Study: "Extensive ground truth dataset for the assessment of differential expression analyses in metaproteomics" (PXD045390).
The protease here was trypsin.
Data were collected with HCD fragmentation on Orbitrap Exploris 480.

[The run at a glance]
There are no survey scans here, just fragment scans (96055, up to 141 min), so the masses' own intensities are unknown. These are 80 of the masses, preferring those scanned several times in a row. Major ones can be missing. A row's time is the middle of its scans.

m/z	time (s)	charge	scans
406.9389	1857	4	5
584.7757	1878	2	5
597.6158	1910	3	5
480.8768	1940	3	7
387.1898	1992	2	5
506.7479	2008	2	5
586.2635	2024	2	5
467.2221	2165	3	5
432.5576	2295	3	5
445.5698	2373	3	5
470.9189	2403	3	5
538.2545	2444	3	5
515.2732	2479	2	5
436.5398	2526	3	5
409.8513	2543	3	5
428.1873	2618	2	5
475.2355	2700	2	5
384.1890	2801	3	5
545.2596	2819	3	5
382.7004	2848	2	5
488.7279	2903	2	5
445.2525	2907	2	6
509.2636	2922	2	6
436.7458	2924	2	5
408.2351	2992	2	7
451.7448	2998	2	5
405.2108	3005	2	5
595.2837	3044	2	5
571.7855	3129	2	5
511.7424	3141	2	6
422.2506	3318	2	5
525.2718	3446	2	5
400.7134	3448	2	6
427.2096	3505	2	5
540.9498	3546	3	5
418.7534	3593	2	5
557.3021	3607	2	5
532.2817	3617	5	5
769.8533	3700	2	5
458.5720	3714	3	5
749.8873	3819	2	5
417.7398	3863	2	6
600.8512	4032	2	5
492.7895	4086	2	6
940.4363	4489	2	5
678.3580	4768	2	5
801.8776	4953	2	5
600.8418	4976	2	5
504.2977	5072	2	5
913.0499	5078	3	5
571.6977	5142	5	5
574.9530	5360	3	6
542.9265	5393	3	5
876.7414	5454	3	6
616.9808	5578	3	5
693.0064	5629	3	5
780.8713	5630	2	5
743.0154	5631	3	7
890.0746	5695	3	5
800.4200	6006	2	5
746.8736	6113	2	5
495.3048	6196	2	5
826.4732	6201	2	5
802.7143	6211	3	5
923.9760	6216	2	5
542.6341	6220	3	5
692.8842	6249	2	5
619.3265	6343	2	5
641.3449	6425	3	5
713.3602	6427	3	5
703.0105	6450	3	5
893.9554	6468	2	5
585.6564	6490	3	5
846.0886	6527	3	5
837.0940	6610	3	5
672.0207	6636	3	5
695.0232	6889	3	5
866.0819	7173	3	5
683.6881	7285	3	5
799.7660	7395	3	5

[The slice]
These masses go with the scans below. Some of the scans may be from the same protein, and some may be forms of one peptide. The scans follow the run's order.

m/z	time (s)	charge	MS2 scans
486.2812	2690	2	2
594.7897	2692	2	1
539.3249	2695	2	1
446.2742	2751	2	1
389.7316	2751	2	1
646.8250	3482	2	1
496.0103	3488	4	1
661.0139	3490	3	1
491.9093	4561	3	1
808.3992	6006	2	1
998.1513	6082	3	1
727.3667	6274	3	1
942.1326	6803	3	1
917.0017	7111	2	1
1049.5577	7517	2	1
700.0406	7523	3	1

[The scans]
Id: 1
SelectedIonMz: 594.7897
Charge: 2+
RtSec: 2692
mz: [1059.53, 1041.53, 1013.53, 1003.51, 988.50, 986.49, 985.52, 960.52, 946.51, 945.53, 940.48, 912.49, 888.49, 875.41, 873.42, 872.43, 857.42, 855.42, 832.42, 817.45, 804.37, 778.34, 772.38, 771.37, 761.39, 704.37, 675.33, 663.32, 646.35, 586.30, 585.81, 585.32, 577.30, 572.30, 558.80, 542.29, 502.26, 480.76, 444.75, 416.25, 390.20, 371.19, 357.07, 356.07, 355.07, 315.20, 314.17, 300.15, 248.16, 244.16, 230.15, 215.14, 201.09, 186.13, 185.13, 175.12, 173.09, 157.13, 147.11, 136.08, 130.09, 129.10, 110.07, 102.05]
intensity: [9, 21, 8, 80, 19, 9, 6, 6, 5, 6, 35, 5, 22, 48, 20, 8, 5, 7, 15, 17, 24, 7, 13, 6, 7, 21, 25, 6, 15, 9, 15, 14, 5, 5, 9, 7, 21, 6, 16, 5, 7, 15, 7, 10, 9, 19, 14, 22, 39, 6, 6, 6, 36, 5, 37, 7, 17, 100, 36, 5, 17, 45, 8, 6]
Fragment matches:
147.11: y1
390.20: y4
675.33: y7
804.37: y8
875.41: y9
988.50: y10
201.09: b2
314.17: b3
129.10: y1-H2O
130.09: y1-NH3
173.09: a2
371.19: int. IAEG
102.05: Imm-E
Sequences that fit:
  AEIAEGEVGGEK (prob. 99%)
From: Peptidyl-tRNA hydrolase (pth, Q1MDL5, Rhizobium johnstonii)

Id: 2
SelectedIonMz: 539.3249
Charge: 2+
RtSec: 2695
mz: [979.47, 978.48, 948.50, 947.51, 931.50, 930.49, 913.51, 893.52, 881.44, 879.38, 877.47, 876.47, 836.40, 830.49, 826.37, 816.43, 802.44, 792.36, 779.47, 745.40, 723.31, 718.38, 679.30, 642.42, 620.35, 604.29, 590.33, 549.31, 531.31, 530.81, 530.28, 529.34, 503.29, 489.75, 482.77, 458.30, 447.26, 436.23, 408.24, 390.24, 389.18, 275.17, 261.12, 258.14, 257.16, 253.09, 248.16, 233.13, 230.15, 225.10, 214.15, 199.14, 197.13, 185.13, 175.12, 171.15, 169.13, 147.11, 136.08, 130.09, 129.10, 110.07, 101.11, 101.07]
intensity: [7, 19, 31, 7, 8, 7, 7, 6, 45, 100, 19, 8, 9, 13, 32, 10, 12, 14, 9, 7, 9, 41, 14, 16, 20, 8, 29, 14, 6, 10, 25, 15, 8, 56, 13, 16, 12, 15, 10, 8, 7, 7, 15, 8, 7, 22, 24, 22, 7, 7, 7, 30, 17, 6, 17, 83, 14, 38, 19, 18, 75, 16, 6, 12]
Fragment matches:
147.11: y1
248.16: y2
458.30: y4
529.34: y5
642.42: y6
779.47: y7
390.24: y7++
893.52: y8
447.26: y8++
482.77: y9++
185.13: b2
436.23: b4
549.31: b5
620.35: b6
830.49: b8
129.10: y1-H2O
130.09: y1-NH3
230.15: y2-H2O
531.31: b5-H2O
530.81: precursor-NH3++
101.11: Imm-K
110.07: Imm-H
Sequences that fit:
  LANHIAPITK (prob. 99%)
From: Periplasmic binding protein component of transporter (pRL90101, Q1M8R5, Rhizobium johnstonii)

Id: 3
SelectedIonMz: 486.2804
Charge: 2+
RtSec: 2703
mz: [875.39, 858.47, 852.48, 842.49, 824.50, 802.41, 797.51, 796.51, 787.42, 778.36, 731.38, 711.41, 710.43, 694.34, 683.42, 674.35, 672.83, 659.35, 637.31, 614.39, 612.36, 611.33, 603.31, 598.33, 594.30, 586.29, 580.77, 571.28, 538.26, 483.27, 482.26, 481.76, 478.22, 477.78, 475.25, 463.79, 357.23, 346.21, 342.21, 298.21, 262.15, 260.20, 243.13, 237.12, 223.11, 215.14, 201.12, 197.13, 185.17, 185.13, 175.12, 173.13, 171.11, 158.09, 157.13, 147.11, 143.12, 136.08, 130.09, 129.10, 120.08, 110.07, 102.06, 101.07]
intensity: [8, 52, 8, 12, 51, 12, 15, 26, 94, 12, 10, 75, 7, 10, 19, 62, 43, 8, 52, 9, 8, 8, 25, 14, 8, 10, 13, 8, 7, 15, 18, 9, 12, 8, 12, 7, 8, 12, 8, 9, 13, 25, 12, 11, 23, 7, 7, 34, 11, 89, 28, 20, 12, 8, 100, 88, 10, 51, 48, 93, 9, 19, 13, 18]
Fragment matches:
147.11: y1
346.21: y3
475.25: y4
603.31: y5
674.35: y6
787.42: y7
858.47: y8
185.13: b2
298.21: b3
129.10: y1-H2O
130.09: y1-NH3
586.29: y5-NH3
157.13: a2
101.07: Imm-Q
102.06: Imm-E
Sequences that fit:
  IALAQEAQK (prob. 99%)
From: Periplasmic binding protein component of transporter (pRL90101, Q1M8R5, Rhizobium johnstonii)

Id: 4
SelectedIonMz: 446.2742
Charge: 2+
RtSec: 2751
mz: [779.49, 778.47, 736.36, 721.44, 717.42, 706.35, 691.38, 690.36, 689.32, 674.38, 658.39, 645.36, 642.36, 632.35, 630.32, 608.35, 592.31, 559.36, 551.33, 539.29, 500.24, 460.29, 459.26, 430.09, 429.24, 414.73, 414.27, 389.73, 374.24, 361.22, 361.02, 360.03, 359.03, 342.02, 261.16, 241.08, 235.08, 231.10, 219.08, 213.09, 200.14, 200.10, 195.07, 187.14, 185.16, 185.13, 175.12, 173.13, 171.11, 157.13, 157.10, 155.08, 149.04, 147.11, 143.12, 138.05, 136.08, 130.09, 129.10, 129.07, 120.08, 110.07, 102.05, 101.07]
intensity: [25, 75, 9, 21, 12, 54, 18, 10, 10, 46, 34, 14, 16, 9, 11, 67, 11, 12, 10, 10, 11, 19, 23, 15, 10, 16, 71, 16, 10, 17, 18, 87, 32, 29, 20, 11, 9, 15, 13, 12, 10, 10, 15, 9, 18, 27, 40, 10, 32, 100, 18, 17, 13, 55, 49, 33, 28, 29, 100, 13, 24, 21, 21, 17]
Fragment matches:
147.11: y1
414.27: y4
551.33: y5
608.35: y6
721.44: y7
361.22: y7++
389.73: y8++
171.11: b2
632.35: b7
129.10: y1-H2O
130.09: y1-NH3
143.12: a2
110.07: Imm-H
Sequences that fit:
  LGIGHPGIK (prob. 99%)
From: Peptidyl-tRNA hydrolase (pth, Q1MDL5, Rhizobium johnstonii)
Probable second peptide in the scan: ALNM(ox)AINK/2 at m/z 445.74, with b2 185.13, y2 261.16, y3 374.24, y5 592.31, b6 630.32, y6 706.35

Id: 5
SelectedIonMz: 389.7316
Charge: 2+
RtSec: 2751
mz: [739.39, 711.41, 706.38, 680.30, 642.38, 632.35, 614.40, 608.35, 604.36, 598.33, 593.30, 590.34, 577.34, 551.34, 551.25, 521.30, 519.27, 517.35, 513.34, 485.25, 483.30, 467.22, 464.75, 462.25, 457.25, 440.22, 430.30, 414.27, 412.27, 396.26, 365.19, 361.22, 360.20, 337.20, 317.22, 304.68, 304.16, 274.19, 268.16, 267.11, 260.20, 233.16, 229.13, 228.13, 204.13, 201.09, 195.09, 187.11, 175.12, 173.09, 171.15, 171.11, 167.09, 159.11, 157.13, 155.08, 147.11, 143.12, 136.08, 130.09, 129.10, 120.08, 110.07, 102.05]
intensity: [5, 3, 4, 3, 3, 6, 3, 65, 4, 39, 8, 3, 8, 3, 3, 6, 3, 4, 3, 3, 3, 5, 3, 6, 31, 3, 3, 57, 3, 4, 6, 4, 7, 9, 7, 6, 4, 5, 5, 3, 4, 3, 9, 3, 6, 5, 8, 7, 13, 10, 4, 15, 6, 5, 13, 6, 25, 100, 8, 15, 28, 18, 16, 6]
Relative to scan 4, this peptide measures about 113.09 Da lighter. Shared peaks include that scan's y1, y4, y6 and y7++. Shifted by that mass: scan 4's b7 to 519.27 (b6 here).
Fragment matches:
147.11: y1
260.20: y2
317.22: y3
414.27: y4
608.35: y6
304.68: y6++
361.22: y7++
171.11: b2
228.13: b3
365.19: b4
462.25: b5
519.27: b6
632.35: b7
129.10: y1-H2O
130.09: y1-NH3
396.26: y4-H2O
143.12: a2
337.20: a4
604.36: a7
155.08: int. PG
167.09: int. GH-CO
195.09: int. GH
268.16: int. PGI
110.07: Imm-H
Sequences that fit:
  GIGHPGIK (prob. 99%)
From: Peptidyl-tRNA hydrolase (pth, Q1MDL5, Rhizobium johnstonii)

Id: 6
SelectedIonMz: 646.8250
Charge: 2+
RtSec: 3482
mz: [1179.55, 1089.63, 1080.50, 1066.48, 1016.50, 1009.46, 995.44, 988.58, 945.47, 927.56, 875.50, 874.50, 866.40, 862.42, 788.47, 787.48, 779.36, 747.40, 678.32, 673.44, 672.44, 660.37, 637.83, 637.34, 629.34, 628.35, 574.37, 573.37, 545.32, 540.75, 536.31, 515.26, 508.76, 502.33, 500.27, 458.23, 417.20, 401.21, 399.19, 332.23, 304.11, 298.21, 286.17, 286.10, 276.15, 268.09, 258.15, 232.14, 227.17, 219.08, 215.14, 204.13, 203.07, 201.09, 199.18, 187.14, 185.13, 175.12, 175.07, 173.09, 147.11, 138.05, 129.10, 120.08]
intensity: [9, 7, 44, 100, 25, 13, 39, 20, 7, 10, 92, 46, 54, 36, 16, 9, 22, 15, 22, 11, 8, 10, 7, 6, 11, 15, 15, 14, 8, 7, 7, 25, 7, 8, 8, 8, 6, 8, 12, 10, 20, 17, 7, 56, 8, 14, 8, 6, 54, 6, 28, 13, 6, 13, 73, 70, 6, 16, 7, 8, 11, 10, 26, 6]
Fragment matches:
175.12: y1
401.21: y3
458.23: y4
515.26: y5
678.32: y6
779.36: y7
866.40: y8
995.44: y9
1066.48: y10
1179.55: y11
227.17: b2
298.21: b3
199.18: a2
637.83: precursor-H2O++
Sequences that fit:
  LLAESTYGGPER (prob. 99%)
From: Periplasmic binding protein component of transporter (pRL90101, Q1M8R5, Rhizobium johnstonii)
Probable second peptide in the scan: DSTISDVAGLKGK/2 at m/z 645.85, with y1 147.11, b2 203.07, y2 204.13, b3 304.11, y3 332.23, b4 417.20, y5 502.33, y6 573.37, y7 672.44, y9 874.50

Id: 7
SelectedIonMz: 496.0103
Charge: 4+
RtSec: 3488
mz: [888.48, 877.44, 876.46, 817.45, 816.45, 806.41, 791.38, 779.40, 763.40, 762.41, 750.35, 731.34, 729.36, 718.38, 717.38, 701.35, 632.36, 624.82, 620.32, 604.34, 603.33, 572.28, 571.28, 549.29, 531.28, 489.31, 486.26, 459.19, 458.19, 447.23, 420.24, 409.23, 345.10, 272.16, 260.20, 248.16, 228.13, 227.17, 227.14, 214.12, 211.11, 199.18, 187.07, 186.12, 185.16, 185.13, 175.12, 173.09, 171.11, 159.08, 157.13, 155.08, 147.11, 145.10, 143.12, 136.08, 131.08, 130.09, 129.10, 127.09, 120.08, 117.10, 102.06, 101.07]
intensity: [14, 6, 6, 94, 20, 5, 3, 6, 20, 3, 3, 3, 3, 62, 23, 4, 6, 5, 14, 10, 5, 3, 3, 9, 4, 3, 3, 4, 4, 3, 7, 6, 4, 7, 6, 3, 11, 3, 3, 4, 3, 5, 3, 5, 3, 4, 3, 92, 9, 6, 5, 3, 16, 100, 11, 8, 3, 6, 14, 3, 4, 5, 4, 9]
Fragment matches:
147.11: y1
248.16: y2
420.24: y4
549.29: y5
620.32: y6
171.11: b2
228.13: b3
876.46: b8
624.82: b12++
129.10: y1-H2O
130.09: y1-NH3
531.28: y5-H2O
731.34: b7-NH3
143.12: a2
102.06: Imm-E
136.08: Imm-Y
Sequences that fit:
  LGGYKNDKVDSALAEATTK (prob. 99%)
From: Periplasmic binding protein component of transporter (pRL90101, Q1M8R5, Rhizobium johnstonii)
Probable second peptide in the scan: TAVNDDILK/2 at m/z 494.77, with b2 173.09, y2 260.20, b3 272.16, y5 603.33, y6 717.38, y7 816.45

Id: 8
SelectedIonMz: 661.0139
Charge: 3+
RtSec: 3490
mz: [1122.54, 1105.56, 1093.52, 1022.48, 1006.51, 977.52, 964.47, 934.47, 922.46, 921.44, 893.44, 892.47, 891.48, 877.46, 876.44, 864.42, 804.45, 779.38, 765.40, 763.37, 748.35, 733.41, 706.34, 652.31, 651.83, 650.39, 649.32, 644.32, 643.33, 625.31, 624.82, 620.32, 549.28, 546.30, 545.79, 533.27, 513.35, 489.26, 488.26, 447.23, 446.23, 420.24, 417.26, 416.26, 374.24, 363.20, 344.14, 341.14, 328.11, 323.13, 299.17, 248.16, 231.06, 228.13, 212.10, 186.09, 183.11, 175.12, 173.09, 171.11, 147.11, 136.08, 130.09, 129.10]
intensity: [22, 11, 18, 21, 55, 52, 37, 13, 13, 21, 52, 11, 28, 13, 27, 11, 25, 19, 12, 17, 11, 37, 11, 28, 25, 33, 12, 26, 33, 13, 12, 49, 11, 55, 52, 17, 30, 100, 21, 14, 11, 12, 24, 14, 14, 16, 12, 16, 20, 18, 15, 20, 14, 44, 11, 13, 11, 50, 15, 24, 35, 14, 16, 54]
Same neutral mass as scan 7, at another charge and at about the same time. Shared peaks include scan 7's b2, b3, b12++, y1, y2, y4, y5 and y6.
Fragment matches:
147.11: y1
248.16: y2
420.24: y4
549.28: y5
620.32: y6
733.41: y7
804.45: y8
891.48: y9
1006.51: y10
1105.56: y11
877.46: y16++
934.47: y18++
171.11: b2
228.13: b3
748.35: b7
488.26: b9++
624.82: b12++
129.10: y1-H2O
130.09: y1-NH3
136.08: Imm-Y
Sequences that fit:
  LGGYKNDKVDSALAEATTK (prob. 99%)
From: Periplasmic binding protein component of transporter (pRL90101, Q1M8R5, Rhizobium johnstonii)

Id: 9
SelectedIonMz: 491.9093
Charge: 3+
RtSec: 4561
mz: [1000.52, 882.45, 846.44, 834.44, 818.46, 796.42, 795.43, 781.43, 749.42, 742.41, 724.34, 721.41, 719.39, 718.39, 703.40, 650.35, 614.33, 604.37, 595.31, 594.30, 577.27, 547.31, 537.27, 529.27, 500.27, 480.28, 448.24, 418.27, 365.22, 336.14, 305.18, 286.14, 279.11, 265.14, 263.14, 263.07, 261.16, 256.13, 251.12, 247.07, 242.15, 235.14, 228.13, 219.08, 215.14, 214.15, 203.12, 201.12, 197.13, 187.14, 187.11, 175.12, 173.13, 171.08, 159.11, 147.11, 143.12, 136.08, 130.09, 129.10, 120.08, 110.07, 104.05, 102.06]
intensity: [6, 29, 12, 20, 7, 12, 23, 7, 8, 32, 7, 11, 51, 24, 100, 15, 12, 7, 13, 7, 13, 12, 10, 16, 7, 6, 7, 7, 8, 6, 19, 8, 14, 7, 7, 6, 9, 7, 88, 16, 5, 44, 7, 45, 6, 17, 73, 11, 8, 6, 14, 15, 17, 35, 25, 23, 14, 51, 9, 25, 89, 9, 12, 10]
Fragment matches:
147.11: y1
365.22: y3
537.27: y5
650.35: y6
749.42: y7
1000.52: y9
614.33: y11++
247.07: b2
129.10: y1-H2O
130.09: y1-NH3
201.12: y2-NH3
219.08: a2
286.14: int. LGD
104.05: Imm-M
110.07: Imm-H
120.08: Imm-F
Sequences that fit:
  DMVQNHVLGDFAK (prob. 99%)
From: Peptidyl-tRNA hydrolase (pth, Q1MDL5, Rhizobium johnstonii)

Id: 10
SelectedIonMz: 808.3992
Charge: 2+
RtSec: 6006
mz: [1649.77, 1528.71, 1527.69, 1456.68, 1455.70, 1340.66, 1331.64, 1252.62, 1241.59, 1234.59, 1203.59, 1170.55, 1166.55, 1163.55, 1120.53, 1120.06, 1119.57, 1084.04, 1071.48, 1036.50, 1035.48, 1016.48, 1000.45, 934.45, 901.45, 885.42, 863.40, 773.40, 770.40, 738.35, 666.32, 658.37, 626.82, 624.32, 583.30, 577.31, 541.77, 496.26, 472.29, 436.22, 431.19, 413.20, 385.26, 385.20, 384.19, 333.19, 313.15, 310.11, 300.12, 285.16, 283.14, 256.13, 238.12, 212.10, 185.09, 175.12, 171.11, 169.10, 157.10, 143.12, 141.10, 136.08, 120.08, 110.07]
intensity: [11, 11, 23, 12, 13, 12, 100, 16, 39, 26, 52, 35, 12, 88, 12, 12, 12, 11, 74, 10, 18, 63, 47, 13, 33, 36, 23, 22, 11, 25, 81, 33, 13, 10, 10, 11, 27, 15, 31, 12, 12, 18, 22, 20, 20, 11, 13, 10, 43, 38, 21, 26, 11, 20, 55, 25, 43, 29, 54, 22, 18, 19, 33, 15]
Fragment matches:
175.12: y1
385.26: y3
472.29: y4
658.37: y5
901.45: y7
1016.48: y8
1163.55: y9
1234.59: y10
1331.64: y11
666.32: y11++
171.11: b2
285.16: b3
436.22: b5-NH3
143.12: a2
283.14: int. ANP
431.19: int. PAFD
120.08: Imm-F
Sequences that fit:
  VANPAFDQDWSPLR (prob. 99%)
From: Periplasmic binding protein component of transporter (pRL90101, Q1M8R5, Rhizobium johnstonii)

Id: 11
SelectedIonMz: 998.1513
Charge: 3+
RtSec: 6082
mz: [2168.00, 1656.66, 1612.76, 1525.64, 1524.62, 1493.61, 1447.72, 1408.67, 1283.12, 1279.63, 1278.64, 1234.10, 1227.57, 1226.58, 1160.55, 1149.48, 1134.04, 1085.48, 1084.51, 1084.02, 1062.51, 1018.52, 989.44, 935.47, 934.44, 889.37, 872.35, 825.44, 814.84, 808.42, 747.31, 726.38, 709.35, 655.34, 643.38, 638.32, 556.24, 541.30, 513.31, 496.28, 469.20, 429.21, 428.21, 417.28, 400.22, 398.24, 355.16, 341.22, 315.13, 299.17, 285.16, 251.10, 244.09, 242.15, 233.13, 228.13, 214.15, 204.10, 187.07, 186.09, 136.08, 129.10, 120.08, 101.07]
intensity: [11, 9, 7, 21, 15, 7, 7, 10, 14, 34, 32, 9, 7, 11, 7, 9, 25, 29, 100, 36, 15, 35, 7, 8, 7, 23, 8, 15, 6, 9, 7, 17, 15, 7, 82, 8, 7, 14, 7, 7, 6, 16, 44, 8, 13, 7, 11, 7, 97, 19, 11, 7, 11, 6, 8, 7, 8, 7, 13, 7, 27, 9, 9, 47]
Fragment matches: no assignments
Sequences that fit: unidentified

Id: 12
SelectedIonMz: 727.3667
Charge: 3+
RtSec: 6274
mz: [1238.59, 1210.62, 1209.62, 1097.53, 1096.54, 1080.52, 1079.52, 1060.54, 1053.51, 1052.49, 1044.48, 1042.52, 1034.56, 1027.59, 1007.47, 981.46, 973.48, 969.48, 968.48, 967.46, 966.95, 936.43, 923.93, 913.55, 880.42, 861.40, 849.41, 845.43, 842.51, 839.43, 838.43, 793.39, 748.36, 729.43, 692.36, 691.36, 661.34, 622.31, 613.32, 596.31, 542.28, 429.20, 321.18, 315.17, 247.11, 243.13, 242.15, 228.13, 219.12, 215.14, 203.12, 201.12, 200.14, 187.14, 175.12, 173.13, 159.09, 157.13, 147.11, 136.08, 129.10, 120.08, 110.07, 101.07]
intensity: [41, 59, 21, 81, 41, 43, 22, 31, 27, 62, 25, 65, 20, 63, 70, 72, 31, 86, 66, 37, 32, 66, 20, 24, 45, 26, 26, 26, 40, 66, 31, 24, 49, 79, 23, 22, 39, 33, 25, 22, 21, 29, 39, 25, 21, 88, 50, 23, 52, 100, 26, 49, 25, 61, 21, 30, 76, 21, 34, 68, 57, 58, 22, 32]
Fragment matches:
147.11: y1
661.34: y6
748.36: y7
849.41: y8
936.43: y9
1007.47: y10
845.43: b8
973.48: b10
1060.54: b11
129.10: y1-H2O
1042.52: b11-H2O
101.07: Imm-Q
136.08: Imm-Y
Sequences that fit:
  VPDAVSYLAGSIASTSSNAQNK (prob. 90%)
From: Periplasmic binding protein component of transporter (pRL90101, Q1M8R5, Rhizobium johnstonii)
Probable second peptide in the scan: ELLQEFEQLSSK/2 at m/z 725.87, with b2 243.13, y3 321.18, b5 613.32, y6 691.36, y7 838.43, y8 967.46

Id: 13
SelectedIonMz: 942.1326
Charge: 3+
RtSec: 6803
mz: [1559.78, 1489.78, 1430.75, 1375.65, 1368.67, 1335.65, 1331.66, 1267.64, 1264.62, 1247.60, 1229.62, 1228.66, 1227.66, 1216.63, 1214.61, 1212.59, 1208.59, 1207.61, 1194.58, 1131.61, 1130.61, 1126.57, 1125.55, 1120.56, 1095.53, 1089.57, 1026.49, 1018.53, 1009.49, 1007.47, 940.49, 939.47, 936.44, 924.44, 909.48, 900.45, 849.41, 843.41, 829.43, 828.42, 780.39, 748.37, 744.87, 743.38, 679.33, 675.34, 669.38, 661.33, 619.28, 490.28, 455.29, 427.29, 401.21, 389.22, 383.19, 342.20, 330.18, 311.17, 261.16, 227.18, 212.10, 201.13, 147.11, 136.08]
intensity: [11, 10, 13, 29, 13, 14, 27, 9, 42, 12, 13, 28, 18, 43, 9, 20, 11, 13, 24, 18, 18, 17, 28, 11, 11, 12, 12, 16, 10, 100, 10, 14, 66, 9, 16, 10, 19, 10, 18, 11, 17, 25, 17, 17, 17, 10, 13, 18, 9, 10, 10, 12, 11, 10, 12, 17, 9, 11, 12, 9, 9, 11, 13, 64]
Fragment matches:
147.11: y1
261.16: y2
389.22: y3
661.33: y6
748.37: y7
849.41: y8
936.44: y9
1007.47: y10
1120.56: y11
1207.61: y12
1264.62: y13
1335.65: y14
743.38: b7
1026.49: b10
1125.55: b11
1212.59: b12
1375.65: b13
744.87: b14++
1559.78: b15
780.39: b15++
1247.60: y13-NH3
1430.75: y15-H2O
1194.58: b12-H2O
679.33: b13-H2O++
843.41: b17-H2O++
900.45: b18-NH3++
201.13: int. SI
383.19: int. VPDA
136.08: Imm-Y
Sequences that fit:
  DDVGTRVPDAVSYLAGSIASTSSNAQNK isolated at M+1 (prob. 99%)
From: Periplasmic binding protein component of transporter (pRL90101, Q1M8R5, Rhizobium johnstonii)

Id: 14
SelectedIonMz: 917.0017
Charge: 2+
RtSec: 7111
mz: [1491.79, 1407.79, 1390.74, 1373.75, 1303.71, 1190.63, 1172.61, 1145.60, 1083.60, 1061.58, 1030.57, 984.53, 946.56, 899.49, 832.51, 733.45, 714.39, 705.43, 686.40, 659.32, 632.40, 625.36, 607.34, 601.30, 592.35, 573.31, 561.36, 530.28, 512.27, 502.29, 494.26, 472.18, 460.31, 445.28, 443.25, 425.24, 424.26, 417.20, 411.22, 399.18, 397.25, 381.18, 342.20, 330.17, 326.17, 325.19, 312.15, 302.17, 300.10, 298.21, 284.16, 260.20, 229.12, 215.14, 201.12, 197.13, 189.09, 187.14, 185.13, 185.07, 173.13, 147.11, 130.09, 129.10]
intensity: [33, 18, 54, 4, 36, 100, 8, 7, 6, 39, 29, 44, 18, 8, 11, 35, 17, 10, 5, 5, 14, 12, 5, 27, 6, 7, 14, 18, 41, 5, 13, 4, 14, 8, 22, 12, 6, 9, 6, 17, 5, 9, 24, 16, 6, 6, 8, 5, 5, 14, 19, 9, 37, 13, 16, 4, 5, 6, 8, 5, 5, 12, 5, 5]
Fragment matches:
147.11: y1
260.20: y2
460.31: y4
561.36: y5
632.40: y6
733.45: y7
832.51: y8
946.56: y9
1061.58: y10
1190.63: y11
1303.71: y12
1390.74: y13
1491.79: y14
229.12: b2
342.20: b3
443.25: b4
530.28: b5
129.10: y1-H2O
130.09: y1-NH3
1172.61: y11-H2O
425.24: b4-H2O
512.27: b5-H2O
625.36: b6-H2O
201.12: a2
187.14: int. IT-CO
189.09: int. TS
197.13: int. IT-H2O
215.14: int. IT
284.16: int. ITS-H2O
302.17: int. ITS
312.15: int. DIT-H2O
330.17: int. DIT
417.20: int. DITS
Sequences that fit:
  IDITSIEDNVTATSLIK (prob. 90%)
From: Periplasmic binding protein component of transporter (pRL90101, Q1M8R5, Rhizobium johnstonii)

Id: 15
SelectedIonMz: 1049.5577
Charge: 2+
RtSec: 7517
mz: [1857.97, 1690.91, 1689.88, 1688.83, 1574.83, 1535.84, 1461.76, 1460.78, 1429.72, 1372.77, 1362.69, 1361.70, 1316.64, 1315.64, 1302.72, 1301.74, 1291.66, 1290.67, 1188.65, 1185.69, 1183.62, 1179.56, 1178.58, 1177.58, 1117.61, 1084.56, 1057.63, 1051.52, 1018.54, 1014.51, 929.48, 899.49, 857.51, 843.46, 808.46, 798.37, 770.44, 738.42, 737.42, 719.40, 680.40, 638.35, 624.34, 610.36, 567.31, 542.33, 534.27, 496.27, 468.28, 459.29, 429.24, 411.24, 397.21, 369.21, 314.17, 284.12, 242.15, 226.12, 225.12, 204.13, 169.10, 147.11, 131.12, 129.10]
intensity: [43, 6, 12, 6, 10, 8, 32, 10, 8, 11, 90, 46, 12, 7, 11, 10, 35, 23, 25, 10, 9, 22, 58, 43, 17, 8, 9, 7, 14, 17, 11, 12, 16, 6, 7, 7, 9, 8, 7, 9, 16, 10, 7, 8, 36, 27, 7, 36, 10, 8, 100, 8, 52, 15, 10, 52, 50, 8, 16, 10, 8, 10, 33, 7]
Fragment matches:
147.11: y1
204.13: y2
429.24: y4
542.33: y5
770.44: y7
899.49: y8
1014.51: y9
1177.58: y10
1290.67: y11
1361.70: y12
1460.78: y13
242.15: b2
638.35: b6
737.42: b7
808.46: b8
129.10: y1-H2O
411.24: y4-H2O
225.12: b2-NH3
610.36: a6
284.12: int. PAD
397.21: int. PADL
567.31: int. PADLVA
1178.58: y10 iso1
Sequences that fit:
  LQPADLVAIYDELDLPQGK (prob. 99%)
From: Peptidyl-tRNA hydrolase (pth, Q1MDL5, Rhizobium johnstonii)

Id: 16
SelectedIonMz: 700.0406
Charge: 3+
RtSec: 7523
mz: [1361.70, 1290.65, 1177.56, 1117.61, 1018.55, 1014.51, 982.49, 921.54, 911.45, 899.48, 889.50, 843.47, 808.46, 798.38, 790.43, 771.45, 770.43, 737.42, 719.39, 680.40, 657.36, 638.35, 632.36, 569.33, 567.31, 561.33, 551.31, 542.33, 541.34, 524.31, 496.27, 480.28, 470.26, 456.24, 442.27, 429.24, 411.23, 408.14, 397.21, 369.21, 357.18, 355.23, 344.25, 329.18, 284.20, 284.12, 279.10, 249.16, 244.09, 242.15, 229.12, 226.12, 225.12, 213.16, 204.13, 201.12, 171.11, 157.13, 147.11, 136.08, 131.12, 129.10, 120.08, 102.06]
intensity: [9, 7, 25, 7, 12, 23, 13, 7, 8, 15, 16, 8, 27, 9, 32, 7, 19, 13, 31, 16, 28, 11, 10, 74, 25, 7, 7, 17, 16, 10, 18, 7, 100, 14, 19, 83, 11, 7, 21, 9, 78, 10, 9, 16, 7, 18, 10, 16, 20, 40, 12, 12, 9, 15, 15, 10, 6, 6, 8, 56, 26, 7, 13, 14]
The same neutral mass as scan 15, in a different charge state and at about the same time. Recurring here: that scan's y4, y5, y7, y8, y9, y10, y11 and y12.
Fragment matches:
147.11: y1
204.13: y2
429.24: y4
542.33: y5
657.36: y6
329.18: y6++
770.43: y7
899.48: y8
1014.51: y9
1177.56: y10
1290.65: y11
1361.70: y12
242.15: b2
638.35: b6
737.42: b7
808.46: b8
921.54: b9
129.10: y1-H2O
225.12: b2-NH3
284.12: int. PAD
284.20: int. LVA
397.21: int. PADL
408.14: int. YDE
496.27: int. PADLV
567.31: int. PADLVA
102.06: Imm-E
136.08: Imm-Y
Sequences that fit:
  LQPADLVAIYDELDLPQGK (prob. 99%)
From: Peptidyl-tRNA hydrolase (pth, Q1MDL5, Rhizobium johnstonii)

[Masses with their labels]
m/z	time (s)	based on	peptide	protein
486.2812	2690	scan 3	IALAQEAQK	Periplasmic binding protein component of transporter (Q1M8R5)
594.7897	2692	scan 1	AEIAEGEVGGEK	pth
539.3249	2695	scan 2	LANHIAPITK	Periplasmic binding protein component of transporter (Q1M8R5)
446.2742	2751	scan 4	LGIGHPGIK	pth
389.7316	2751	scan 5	GIGHPGIK	pth
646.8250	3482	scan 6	LLAESTYGGPER	Periplasmic binding protein component of transporter (Q1M8R5)
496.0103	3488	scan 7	LGGYKNDKVDSALAEATTK	Periplasmic binding protein component of transporter (Q1M8R5)
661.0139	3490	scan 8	LGGYKNDKVDSALAEATTK	Periplasmic binding protein component of transporter (Q1M8R5)
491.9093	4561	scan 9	DMVQNHVLGDFAK	pth
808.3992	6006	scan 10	VANPAFDQDWSPLR	Periplasmic binding protein component of transporter (Q1M8R5)
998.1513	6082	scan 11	unknown	-
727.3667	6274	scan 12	VPDAVSYLAGSIASTSSNAQNK	Periplasmic binding protein component of transporter (Q1M8R5)
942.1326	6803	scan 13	DDVGTRVPDAVSYLAGSIASTSSNAQNK isolated at M+1	Periplasmic binding protein component of transporter (Q1M8R5)
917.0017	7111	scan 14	IDITSIEDNVTATSLIK	Periplasmic binding protein component of transporter (Q1M8R5)
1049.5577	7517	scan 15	LQPADLVAIYDELDLPQGK	pth
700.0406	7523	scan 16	LQPADLVAIYDELDLPQGK	pth

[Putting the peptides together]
- Scans 1, 4, 5, 9, 15 and 16: 5 peptides of Peptidyl-tRNA hydrolase (pth, Q1MDL5, Rhizobium johnstonii). These scans cover residues 44-55, 81-99 and 130-151 of its 243 residues.
- Scans 2, 3, 6, 7, 8, 10, 12, 13 and 14: 8 peptides of Periplasmic binding protein component of transporter (pRL90101, Q1M8R5, Rhizobium johnstonii). These scans cover residues 46-59, 185-194, 252-268, 371-382, 438-484 and 492-500 of its 544 residues.